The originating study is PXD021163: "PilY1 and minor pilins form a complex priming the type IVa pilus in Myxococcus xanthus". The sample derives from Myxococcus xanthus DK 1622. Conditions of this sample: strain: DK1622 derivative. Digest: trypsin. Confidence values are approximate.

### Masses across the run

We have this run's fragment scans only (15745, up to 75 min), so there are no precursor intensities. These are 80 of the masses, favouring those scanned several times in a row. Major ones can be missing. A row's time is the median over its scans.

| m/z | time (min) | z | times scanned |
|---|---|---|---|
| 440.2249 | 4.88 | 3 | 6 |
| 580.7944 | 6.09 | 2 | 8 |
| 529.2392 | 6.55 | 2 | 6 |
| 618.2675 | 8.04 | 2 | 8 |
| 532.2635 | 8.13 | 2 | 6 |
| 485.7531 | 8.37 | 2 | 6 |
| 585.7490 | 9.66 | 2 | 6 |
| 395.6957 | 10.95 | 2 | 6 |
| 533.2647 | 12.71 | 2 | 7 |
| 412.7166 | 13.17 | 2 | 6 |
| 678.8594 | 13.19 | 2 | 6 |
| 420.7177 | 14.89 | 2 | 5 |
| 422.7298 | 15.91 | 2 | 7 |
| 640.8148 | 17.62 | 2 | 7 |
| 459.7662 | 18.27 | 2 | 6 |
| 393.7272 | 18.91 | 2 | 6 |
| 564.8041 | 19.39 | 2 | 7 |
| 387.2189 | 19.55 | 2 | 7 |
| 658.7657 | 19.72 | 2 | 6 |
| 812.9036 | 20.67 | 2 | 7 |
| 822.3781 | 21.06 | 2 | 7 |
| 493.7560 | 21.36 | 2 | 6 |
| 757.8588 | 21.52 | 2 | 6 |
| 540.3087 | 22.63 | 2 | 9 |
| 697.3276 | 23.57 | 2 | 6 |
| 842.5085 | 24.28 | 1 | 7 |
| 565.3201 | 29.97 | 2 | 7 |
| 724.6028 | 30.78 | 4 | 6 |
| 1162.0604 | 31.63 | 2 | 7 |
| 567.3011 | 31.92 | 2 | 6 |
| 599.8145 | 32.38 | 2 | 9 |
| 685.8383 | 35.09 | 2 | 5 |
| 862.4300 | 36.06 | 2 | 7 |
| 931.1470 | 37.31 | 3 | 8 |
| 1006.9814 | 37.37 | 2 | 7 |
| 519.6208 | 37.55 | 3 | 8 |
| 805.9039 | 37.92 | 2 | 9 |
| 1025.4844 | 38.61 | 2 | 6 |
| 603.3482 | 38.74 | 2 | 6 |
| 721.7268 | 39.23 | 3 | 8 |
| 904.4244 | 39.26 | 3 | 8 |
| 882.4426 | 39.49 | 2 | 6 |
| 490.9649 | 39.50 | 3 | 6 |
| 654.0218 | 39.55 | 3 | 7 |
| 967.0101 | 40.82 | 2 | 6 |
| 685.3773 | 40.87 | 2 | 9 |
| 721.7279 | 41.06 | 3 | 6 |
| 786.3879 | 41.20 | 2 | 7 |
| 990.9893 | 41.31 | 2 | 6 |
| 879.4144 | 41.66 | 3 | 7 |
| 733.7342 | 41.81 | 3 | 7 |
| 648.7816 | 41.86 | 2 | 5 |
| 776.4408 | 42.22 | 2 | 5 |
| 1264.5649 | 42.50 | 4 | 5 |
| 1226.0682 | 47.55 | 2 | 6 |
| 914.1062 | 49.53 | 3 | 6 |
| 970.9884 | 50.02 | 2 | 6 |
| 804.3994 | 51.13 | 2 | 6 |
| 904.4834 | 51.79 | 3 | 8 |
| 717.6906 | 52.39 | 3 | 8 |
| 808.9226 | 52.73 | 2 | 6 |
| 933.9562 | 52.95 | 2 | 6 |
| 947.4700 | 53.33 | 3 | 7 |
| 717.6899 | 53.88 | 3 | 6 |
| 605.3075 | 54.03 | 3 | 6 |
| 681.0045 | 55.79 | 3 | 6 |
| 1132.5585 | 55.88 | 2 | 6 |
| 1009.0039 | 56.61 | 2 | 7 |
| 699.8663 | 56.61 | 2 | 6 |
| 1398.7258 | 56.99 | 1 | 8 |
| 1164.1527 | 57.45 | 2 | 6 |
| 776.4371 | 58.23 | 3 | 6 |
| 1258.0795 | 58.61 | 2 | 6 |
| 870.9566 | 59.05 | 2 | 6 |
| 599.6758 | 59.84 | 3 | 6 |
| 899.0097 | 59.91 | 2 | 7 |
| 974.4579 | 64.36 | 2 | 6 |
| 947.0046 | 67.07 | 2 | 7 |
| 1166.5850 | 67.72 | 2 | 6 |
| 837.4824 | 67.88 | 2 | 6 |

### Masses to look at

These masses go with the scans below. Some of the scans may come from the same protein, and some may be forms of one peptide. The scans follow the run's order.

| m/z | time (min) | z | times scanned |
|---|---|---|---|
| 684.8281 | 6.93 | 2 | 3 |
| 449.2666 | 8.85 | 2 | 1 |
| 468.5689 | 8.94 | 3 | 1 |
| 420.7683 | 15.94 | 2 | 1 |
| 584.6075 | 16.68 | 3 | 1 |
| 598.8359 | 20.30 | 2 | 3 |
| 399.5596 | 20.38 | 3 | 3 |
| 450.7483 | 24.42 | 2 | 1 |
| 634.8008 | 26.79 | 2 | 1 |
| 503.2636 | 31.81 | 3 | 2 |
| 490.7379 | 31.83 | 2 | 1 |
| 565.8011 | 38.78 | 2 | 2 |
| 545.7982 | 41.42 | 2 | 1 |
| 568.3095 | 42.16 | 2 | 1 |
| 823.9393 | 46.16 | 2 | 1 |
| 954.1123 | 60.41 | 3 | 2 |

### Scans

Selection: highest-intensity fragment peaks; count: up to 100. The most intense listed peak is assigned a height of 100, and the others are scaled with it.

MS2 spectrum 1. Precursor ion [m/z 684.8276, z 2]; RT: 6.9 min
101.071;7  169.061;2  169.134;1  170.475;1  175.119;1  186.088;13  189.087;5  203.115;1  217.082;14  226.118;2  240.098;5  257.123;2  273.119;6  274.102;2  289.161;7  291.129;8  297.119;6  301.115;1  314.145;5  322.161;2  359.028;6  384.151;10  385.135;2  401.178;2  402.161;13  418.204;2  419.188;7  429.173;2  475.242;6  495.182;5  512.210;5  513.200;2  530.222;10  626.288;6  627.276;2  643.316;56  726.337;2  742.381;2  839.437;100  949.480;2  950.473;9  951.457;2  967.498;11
Best candidate: TDGQQPVPQENR
Confidence: 99%
Close rivals: none
Ions assigned:
101.071: imm Q
175.119: y1
186.088: int. GQ
189.087: a2
217.082: b2
226.118: int. QP
257.123: int. QQ
274.102: b3
289.161: y2
301.115: int. DGQ
314.145: int. GQQ
384.151: b4-H2O
385.135: b4-NH3
401.178: y3-NH3
402.161: b4
418.204: y3
429.173: int. DGQQ
475.242: y8-H2O++
512.210: b5-H2O
513.200: b5-NH3
530.222: b5
626.288: y5-NH3
627.276: b6
643.316: y5
726.337: b7
742.381: y6
839.437: y7
949.480: y8-H2O
950.473: y8-NH3
951.457: b9
967.498: y8

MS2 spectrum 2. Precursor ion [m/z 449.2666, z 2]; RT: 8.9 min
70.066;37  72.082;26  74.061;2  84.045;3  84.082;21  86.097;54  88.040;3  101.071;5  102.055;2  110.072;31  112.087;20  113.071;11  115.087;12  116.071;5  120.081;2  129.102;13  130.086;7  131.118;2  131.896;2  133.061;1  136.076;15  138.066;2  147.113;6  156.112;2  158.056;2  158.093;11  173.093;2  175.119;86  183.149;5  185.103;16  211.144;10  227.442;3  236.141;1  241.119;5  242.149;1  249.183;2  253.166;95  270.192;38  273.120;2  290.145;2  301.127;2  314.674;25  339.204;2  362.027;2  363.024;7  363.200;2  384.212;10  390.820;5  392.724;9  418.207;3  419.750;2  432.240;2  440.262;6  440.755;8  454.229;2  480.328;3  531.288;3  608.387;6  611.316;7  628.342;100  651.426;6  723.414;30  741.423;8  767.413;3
Best candidate: IRPLQDR
Confidence: 99%
Close rivals: none
Ions assigned:
70.066: imm P
84.045: imm Q-NH3
86.097: imm L/I
88.040: imm D
101.071: imm Q
112.087: imm R-NH3
158.093: y1-NH3
175.119: y1
183.149: int. PL-CO
211.144: int. PL
242.149: int. LQ
253.166: b2-NH3
270.192: b2
273.120: y2-NH3
290.145: y2
314.674: y5++
339.204: int. PLQ
384.212: y6-NH3++
392.724: y6++
418.207: y3
440.262: parent-H2O++
440.755: parent-NH3++
454.229: int. PLQD
480.328: b4
531.288: y4
608.387: b5
611.316: y5-NH3
628.342: y5
723.414: b6
767.413: y6-NH3

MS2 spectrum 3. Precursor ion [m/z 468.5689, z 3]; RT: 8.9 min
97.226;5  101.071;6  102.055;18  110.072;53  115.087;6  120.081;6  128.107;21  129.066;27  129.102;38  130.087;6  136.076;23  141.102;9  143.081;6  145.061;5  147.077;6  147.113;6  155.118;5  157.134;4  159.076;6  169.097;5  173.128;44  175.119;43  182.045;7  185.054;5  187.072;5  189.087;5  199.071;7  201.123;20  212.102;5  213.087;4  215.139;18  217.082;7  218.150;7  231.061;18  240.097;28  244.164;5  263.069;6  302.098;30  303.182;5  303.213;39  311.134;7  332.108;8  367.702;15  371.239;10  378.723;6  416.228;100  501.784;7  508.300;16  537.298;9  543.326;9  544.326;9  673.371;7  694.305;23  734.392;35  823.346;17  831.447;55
Best candidate: VTDDAAPPEHPVR
Confidence: 99%
Close rivals: none
Ions assigned:
102.055: imm E
110.072: imm H
115.087: int. AA-CO
141.102: int. AP-CO
143.081: int. AA
159.076: int. DA-CO
169.097: int. AP
173.128: a2
175.119: y1
187.072: int. DA
189.087: int. TD-CO
199.071: int. TD-H2O
201.123: b2
217.082: int. TD
231.061: int. DD
302.098: int. DDA
332.108: int. TDD
367.702: y6++
371.239: y3
416.228: y7++
508.300: y4
734.392: y6
831.447: y7

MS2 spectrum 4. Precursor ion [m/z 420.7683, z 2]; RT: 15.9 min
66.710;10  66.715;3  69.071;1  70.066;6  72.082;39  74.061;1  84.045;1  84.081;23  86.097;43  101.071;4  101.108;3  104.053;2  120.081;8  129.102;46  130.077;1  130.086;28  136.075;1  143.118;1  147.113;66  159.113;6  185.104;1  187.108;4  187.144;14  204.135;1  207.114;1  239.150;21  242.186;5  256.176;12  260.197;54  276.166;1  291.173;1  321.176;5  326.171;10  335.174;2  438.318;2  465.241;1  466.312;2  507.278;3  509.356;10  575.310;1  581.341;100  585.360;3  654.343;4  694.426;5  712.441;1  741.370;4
Best candidate: VRPLDIK
Confidence: 95%
Close rivals: none
Ions assigned:
70.066: imm P
72.082: imm V
84.081: imm K-NH3
86.097: imm L/I
101.108: imm K
129.102: y1-H2O
130.086: y1-NH3
147.113: y1
239.150: b2-NH3
242.186: y2-H2O
256.176: b2
260.197: y2
291.173: b5++
326.171: int. PLD
438.318: a4
466.312: b4
581.341: b5
585.360: y5
694.426: b6

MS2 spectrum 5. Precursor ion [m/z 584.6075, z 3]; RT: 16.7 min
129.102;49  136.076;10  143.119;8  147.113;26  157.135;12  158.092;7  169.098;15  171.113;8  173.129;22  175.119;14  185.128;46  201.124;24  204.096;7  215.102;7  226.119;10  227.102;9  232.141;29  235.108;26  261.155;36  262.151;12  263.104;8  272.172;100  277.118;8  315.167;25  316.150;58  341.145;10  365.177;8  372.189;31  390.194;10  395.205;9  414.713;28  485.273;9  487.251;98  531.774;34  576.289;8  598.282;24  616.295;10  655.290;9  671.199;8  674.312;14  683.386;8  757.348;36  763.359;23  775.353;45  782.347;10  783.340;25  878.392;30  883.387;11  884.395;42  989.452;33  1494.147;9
Best candidate: KGTDTGGGTVDFEPENK
Confidence: 99%
Close rivals: none
Ions assigned:
129.102: y1-H2O
147.113: y1
169.098: b2-NH3
261.155: y2
315.167: int. GGTV
316.150: int. TVD
341.145: int. PEN
372.189: y3-H2O
390.194: y3
487.251: y4
598.282: y5-H2O
616.295: y5
674.312: b8
757.348: b9-H2O
763.359: y6
775.353: b9
878.392: y7
989.452: b11

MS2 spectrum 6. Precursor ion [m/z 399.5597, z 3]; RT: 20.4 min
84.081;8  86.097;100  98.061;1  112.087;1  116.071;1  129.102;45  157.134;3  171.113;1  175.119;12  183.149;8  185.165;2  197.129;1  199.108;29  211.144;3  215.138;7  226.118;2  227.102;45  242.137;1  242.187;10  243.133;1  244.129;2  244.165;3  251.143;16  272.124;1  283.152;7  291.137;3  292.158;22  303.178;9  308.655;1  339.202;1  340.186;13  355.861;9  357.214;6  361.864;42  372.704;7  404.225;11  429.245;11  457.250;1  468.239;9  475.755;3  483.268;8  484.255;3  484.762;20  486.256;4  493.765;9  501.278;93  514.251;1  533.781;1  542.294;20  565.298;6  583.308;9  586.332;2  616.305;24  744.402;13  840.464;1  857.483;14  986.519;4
Best candidate: LPELKDPTQR
Confidence: 99%
Close rivals: none
Ions assigned:
84.081: imm K-NH3
86.097: imm L/I
112.087: imm R-NH3
171.113: int. PT-CO
175.119: y1
183.149: a2
199.108: int. PT
211.144: b2
215.138: int. EL-CO
227.102: int. PE
242.137: y4-H2O++
242.187: int. LK
243.133: int. EL
244.129: int. KD
251.143: y4++
303.178: y2
308.655: y5++
340.186: b3
357.214: int. LKD
361.864: y9+++
372.704: y6++
404.225: y3
429.245: y7++
483.268: y4-H2O
484.255: y4-NH3
484.762: y8-H2O++
486.256: int. ELKD
493.765: y8++
501.278: y4
533.781: y9-NH3++
542.294: y9++
583.308: int. PELKD
616.305: y5
744.402: y6
840.464: y7-NH3
857.483: y7
986.519: y8

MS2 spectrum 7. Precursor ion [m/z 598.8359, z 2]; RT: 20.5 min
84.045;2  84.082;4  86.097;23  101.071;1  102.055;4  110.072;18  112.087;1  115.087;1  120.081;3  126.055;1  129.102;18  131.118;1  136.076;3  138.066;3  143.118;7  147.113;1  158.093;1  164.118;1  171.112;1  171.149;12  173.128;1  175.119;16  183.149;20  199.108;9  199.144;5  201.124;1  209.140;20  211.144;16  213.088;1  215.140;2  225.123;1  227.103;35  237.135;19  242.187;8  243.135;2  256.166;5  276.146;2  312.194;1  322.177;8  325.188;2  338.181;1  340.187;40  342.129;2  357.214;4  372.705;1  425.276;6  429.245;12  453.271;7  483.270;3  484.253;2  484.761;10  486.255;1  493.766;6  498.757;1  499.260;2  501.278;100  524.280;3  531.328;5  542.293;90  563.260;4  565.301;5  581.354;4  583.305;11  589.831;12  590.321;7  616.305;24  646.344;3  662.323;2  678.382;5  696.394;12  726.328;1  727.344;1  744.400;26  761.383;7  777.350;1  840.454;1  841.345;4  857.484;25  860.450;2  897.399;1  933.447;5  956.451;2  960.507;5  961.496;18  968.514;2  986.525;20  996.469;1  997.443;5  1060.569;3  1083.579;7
Same neutral mass as scan 6, at another charge and at about the same time. The peaks in common include scan 6's y5, y6, y6++, y7, y7++, y8, y8++ and y9++.
Best candidate: LPELKDPTQR
Confidence: 99%
Close rivals: none
Ions assigned:
84.045: imm E-H2O
84.082: imm K-NH3
86.097: imm L/I
101.071: imm Q
102.055: imm E
112.087: imm R-NH3
158.093: y1-NH3
171.112: int. PT-CO
175.119: y1
183.149: a2
199.108: int. PT
211.144: b2
213.088: int. DP
215.140: int. EL-CO
225.123: int. EL-H2O
227.103: int. PE
242.187: int. LK
243.135: int. EL
312.194: a3
322.177: b3-H2O
340.187: b3
357.214: int. LKD
372.705: y6++
425.276: a4
429.245: y7++
453.271: b4
483.270: y4-H2O
484.253: y4-NH3
484.761: y8-H2O++
486.255: int. ELKD
493.766: y8++
501.278: y4
542.293: y9++
583.305: int. PELKD
589.831: parent-H2O++
590.321: parent-NH3++
616.305: y5
678.382: b6-H2O
696.394: b6
744.400: y6
840.454: y7-NH3
857.484: y7
968.514: y8-H2O
986.525: y8
1083.579: y9

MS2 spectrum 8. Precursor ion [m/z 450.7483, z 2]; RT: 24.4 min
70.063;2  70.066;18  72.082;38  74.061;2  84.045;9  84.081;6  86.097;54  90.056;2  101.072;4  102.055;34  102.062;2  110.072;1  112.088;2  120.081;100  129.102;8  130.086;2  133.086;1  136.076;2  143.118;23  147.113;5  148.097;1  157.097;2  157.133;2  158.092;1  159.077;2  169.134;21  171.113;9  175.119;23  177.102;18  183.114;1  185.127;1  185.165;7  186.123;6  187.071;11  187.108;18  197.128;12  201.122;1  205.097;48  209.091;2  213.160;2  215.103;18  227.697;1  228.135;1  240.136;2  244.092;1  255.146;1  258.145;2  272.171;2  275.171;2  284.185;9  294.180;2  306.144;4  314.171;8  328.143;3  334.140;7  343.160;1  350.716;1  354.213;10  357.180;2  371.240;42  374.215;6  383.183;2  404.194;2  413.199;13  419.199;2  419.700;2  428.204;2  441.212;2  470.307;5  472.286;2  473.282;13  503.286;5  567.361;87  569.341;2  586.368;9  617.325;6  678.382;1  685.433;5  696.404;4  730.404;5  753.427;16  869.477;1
Best candidate: FGEPVPVR
Confidence: 99%
Close rivals: none
Ions assigned:
70.066: imm P
72.082: imm V
84.045: imm E-H2O
102.055: imm E
112.088: imm R-NH3
120.081: imm F
158.092: y1-NH3
159.077: int. GE-CO
169.134: int. PV-CO
175.119: y1
177.102: a2
187.071: int. GE
197.128: int. PV
205.097: b2
284.185: y5++
294.180: int. PVP
306.144: a3
334.140: b3
354.213: y3-NH3
371.240: y3
470.307: y4
567.361: y5
696.404: y6
753.427: y7
Looks chimeric with: DVVIVGAAR (2+), giving b2 215.103, b3 314.171, y4 374.215, y5 473.282, y6 586.368, y7 685.433

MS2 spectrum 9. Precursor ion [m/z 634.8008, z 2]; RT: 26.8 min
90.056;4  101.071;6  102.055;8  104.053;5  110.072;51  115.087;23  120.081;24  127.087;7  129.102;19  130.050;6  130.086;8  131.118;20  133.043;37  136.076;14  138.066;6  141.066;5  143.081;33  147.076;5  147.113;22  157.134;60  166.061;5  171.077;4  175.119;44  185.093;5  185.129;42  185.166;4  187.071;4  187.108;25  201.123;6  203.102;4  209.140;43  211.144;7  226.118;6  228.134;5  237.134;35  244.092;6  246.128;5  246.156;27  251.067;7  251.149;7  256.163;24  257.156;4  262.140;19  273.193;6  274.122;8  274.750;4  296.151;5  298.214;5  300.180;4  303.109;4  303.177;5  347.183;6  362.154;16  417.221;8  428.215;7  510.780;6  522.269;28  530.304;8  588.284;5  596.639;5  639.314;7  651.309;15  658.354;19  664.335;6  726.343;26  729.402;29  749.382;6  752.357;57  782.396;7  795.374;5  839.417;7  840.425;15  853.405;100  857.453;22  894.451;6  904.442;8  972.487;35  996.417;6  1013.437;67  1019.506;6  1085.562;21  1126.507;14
Best candidate: AALC(cam)TTEFEAR
Confidence: 99%
Close rivals: none
Ions assigned:
102.055: imm E
115.087: a2
120.081: imm F
133.043: imm C(cam)
143.081: b2
175.119: y1
246.156: y2
256.163: b3
522.269: y4
651.309: y5
752.357: y6
853.405: y7
996.417: y8-NH3
1013.437: y8
Looks chimeric with: ALLDQAQLNQR (2+), giving b2 185.129, b3 298.214, y2 303.177, y3 417.221, y4 530.304, y6 729.402, y7 857.453, y8 972.487, y9 1085.562

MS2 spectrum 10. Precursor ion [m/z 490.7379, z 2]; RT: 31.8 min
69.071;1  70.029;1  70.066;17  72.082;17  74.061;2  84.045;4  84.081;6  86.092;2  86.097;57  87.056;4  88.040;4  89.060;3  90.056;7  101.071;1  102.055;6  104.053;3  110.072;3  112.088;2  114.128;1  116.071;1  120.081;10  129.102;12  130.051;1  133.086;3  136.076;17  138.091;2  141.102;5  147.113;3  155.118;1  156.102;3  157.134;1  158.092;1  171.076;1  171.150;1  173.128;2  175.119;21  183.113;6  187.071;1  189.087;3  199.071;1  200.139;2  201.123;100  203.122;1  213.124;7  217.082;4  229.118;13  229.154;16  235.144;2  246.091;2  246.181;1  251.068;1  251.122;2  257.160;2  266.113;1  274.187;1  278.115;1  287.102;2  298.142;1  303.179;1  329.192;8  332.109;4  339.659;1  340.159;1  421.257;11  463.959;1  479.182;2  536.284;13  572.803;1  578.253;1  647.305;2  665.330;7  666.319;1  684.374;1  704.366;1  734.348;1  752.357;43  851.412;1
Best candidate: DLSEDFVR
Confidence: 99%
Close rivals: none
Ions assigned:
72.082: imm V
84.045: imm E-H2O
86.097: imm L/I
88.040: a1
102.055: imm E
112.088: imm R-NH3
120.081: imm F
158.092: y1-NH3
175.119: y1
189.087: int. SE-CO
199.071: int. SE-H2O
201.123: a2
217.082: int. SE
229.118: b2
257.160: y2-NH3
274.187: y2
298.142: b3-H2O
332.109: int. SED
421.257: y3
479.182: int. SEDF
536.284: y4
665.330: y5
734.348: y6-H2O
752.357: y6

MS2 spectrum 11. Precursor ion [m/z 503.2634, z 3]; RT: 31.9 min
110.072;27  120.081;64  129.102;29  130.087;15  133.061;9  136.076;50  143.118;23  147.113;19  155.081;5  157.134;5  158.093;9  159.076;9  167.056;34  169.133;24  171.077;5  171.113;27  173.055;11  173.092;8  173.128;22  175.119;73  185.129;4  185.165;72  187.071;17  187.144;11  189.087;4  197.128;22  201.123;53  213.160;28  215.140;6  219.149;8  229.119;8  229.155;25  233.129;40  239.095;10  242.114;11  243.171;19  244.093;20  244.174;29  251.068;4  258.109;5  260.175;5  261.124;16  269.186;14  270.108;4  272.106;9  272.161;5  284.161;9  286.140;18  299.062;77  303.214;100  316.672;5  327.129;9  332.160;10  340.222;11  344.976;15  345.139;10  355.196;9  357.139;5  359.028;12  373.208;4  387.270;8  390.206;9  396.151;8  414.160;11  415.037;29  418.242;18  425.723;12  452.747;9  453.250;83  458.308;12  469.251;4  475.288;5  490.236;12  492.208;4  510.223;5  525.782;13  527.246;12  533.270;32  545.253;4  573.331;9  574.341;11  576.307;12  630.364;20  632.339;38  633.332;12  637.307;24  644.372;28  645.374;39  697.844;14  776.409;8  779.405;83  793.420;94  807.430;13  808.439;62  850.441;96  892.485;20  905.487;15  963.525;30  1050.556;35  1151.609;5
Best candidate: IGDATSLAFVDDKR
Confidence: 99%
Close rivals: none
Ions assigned:
120.081: imm F
143.118: a2
158.093: y1-NH3
171.113: b2
175.119: y1
244.093: int. GDA
272.161: int. SLA
286.140: b3
303.214: y2
316.672: y5++
345.139: int. GDAT
373.208: int. ATSL
390.206: y6++
418.242: y3
425.723: y7++
525.782: y9++
527.246: b6-H2O
533.270: y4
545.253: b6
576.307: y10++
632.339: y5
697.844: y13++
779.405: y6
850.441: y7
963.525: y8
1050.556: y9
1151.609: y10

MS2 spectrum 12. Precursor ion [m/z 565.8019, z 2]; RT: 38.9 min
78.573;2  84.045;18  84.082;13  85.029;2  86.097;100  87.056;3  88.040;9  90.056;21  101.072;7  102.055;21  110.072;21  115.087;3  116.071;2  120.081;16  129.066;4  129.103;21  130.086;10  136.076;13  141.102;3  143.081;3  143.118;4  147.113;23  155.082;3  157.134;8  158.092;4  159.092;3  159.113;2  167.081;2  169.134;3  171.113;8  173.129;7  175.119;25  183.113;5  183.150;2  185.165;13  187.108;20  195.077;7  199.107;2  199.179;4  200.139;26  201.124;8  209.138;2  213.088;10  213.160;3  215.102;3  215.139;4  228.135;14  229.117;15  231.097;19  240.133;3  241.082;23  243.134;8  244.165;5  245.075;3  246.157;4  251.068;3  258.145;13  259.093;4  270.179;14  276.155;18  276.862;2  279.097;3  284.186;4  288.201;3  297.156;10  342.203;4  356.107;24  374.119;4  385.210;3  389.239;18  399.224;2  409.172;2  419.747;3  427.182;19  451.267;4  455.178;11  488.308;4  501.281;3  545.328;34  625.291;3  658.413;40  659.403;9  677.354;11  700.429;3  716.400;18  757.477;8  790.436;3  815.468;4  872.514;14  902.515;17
Best candidate: EEDVLGVIEK
Confidence: 99%
Close rivals: none
Ions assigned:
84.045: imm E-H2O
84.082: imm K-NH3
86.097: imm L/I
88.040: imm D
102.055: a1
129.103: y1-H2O
130.086: y1-NH3
143.118: int. LG-CO
147.113: y1
171.113: int. LG
185.165: int. VL-CO
187.108: int. DV-CO
213.160: int. VL
215.102: int. DV
215.139: int. IE-CO
231.097: a2
241.082: b2-H2O
243.134: int. IE
245.075: int. ED
258.145: y2-H2O
259.093: b2
270.179: int. VLG
276.155: y2
342.203: int. VIE
356.107: b3-H2O
374.119: b3
385.210: int. DVLG
389.239: y3
399.224: int. GVIE
455.178: b4-H2O
488.308: y4
501.281: y9++
545.328: y5
658.413: y6
757.477: y7
872.514: y8

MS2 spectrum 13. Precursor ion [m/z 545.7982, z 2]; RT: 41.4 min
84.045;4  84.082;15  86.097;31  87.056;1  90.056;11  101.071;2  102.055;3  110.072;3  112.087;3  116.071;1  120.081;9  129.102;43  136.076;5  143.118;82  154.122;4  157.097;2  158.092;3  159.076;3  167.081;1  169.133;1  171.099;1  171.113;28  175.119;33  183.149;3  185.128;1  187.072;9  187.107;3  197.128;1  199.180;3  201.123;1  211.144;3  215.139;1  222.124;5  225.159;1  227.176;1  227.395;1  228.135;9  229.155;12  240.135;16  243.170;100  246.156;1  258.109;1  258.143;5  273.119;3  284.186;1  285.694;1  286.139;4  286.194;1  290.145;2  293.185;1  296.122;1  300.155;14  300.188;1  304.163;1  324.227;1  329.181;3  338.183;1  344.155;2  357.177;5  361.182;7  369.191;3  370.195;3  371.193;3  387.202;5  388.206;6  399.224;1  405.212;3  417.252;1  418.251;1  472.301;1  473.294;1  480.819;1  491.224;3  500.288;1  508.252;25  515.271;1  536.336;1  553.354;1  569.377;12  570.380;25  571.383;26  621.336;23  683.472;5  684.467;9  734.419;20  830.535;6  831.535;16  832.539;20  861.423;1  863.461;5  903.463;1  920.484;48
Best candidate: AVGELIFADR
Confidence: 99%
Close rivals: none
Ions assigned:
84.045: imm E-H2O
86.097: imm L/I
102.055: imm E
112.087: imm R-NH3
120.081: imm F
129.102: int. VG-CO
143.118: a2
157.097: int. VG
158.092: y1-NH3
159.076: int. GE-CO
171.113: b2
175.119: y1
187.072: int. GE
199.180: int. LI-CO
227.176: int. LI
228.135: b3
273.119: y2-NH3
286.139: int. VGE
290.145: y2
300.155: int. GEL
329.181: a4
344.155: y3-NH3
357.177: b4
361.182: y3
399.224: int. VGEL
491.224: y4-NH3
508.252: y4
621.336: y5
734.419: y6
863.461: y7
903.463: y8-NH3
920.484: y8

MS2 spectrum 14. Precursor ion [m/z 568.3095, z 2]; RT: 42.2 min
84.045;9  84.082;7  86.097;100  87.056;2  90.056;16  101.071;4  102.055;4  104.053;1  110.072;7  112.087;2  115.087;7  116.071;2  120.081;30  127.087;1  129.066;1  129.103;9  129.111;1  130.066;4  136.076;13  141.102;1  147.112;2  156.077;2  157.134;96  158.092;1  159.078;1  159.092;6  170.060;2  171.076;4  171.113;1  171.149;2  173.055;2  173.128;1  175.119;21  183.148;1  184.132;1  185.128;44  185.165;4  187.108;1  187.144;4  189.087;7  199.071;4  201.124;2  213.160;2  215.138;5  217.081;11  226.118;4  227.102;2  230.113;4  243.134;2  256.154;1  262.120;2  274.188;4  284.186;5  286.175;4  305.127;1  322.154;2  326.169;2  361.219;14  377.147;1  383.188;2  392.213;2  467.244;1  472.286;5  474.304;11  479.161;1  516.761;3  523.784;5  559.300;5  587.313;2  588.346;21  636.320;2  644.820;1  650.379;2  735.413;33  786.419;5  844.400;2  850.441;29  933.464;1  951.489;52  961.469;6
Best candidate: ALTDFNLSVR
Confidence: 99%
Close rivals: none
Ions assigned:
86.097: imm L/I
87.056: imm N
112.087: imm R-NH3
120.081: imm F
157.134: a2
158.092: y1-NH3
173.128: int. LS-CO
175.119: y1
185.128: b2
187.108: int. SV
187.144: int. LT-CO
189.087: int. TD-CO
199.071: int. TD-H2O
201.124: int. LS
215.138: int. LT
217.081: int. TD
262.120: int. FN
274.188: y2
286.175: b3
361.219: y3
377.147: int. DFN
383.188: b4-H2O
467.244: y8-H2O++
474.304: y4
523.784: y9-H2O++
559.300: parent-H2O++
588.346: y5
735.413: y6
850.441: y7
951.489: y8

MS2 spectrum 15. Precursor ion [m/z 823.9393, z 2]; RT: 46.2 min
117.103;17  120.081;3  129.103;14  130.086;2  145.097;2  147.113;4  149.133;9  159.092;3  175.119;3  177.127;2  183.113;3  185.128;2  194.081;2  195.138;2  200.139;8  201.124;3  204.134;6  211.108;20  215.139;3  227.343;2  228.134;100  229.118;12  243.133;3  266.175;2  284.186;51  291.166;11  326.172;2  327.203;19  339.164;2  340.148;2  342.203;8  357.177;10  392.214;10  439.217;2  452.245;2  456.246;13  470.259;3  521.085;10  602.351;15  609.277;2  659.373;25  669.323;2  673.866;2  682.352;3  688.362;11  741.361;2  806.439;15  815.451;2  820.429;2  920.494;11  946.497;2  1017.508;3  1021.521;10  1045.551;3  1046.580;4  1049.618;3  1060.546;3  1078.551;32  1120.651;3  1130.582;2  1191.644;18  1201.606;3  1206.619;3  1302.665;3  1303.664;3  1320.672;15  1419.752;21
Best candidate: VQVELGTNFGPLTSGK
Confidence: 99%
Close rivals: none
Ions assigned:
120.081: imm F
129.103: y1-H2O
130.086: y1-NH3
147.113: y1
200.139: a2
201.124: int. VE-CO
204.134: y2
211.108: b2-NH3
215.139: int. LT
228.134: b2
229.118: int. VE
243.133: int. EL
291.166: y3
327.203: b3
339.164: int. QVE-H2O
342.203: int. VEL
357.177: int. QVE
392.214: y4
439.217: b4-NH3
456.246: b4
470.259: int. QVEL
602.351: y6
659.373: y7
806.439: y8
920.494: y9
1021.521: y10
1060.546: y11-H2O
1078.551: y11
1191.644: y12
1302.665: y13-H2O
1303.664: y13-NH3
1320.672: y13
1419.752: y14

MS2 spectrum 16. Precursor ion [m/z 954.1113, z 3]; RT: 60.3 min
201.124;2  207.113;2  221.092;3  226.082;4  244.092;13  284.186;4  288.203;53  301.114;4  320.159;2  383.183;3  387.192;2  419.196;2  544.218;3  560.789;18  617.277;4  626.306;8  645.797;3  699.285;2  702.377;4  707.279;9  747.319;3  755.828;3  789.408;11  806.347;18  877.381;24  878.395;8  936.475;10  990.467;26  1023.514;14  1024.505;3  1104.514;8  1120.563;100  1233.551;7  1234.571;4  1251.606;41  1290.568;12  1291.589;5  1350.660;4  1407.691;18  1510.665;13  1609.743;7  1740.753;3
Best candidate: SDGHFYVAINEGYGVMPSFSGELDLR
Confidence: 99%
Close rivals: none
Ions assigned:
221.092: int. GY
226.082: int. NE-H2O
244.092: int. NE
288.203: y2
301.114: int. NEG
320.159: int. YGV
544.218: b5
560.789: y10++
617.277: b11++
626.306: y11++
645.797: b12++
702.377: y6
707.279: b6
747.319: b14-NH3++
755.828: b14++
789.408: y7
806.347: b7
877.381: b8
936.475: y8
990.467: b9
1023.514: y9
1104.514: b10
1120.563: y10
1233.551: b11
1234.571: y11-NH3
1251.606: y11
1290.568: b12
1350.660: y12
1407.691: y13
1510.665: b14
1609.743: b15
1740.753: b16

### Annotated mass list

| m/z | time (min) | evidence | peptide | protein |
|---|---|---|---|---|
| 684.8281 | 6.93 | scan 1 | TDGQQPVPQENR | Cytochrome c family protein (Q1CZF6) |
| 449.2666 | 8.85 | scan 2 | IRPLQDR | groES |
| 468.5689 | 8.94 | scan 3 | VTDDAAPPEHPVR | Aspartate kinase/homoserine dehydrogenase (Q1DA24) |
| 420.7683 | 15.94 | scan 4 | VRPLDIK | groES |
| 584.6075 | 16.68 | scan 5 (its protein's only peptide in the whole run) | KGTDTGGGTVDFEPENK | Uncharacterized protein (Q1DAQ8) (rests on one peptide) |
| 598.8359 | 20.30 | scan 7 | LPELKDPTQR | Cytochrome c family protein (Q1CZF6) |
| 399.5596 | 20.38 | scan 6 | LPELKDPTQR | Cytochrome c family protein (Q1CZF6) |
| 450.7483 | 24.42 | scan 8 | FGEPVPVR | non-specific serine/threonine protein kinase (Q1D477) |
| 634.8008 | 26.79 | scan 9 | AALC(cam)TTEFEAR | rpiB |
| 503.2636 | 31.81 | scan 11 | IGDATSLAFVDDKR | non-specific serine/threonine protein kinase (Q1D477) |
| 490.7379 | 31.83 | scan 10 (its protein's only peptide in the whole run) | DLSEDFVR | DUF3052 domain-containing protein (Q1D0P5) (rests on one peptide) |
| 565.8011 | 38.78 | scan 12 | EEDVLGVIEK | groES |
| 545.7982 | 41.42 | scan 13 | AVGELIFADR | non-specific serine/threonine protein kinase (Q1D477) |
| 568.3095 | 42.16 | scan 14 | ALTDFNLSVR | livG |
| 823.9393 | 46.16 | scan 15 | VQVELGTNFGPLTSGK | non-specific serine/threonine protein kinase (Q1D477) |
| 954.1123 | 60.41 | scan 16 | SDGHFYVAINEGYGVMPSFSGELDLR | Cytochrome c family protein (Q1CZF6) |

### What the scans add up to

- Scans 1, 6, 7 and 16: 3 peptides of Cytochrome c family protein (MXAN_6082, Q1CZF6). These scans cover residues 63-72, 141-166 and 186-197 of its 197 residues.
- Scans 2, 4 and 12: 3 peptides of Co-chaperonin GroES (groES, Q1D2S2). These scans cover residues 3-9, 54-60 and 87-96 of its 96 residues.
- Scans 8, 11, 13 and 15: 4 peptides of non-specific serine/threonine protein kinase (MXAN_4373, Q1D477). These scans cover residues 505-526 and 530-555 of its 613 residues.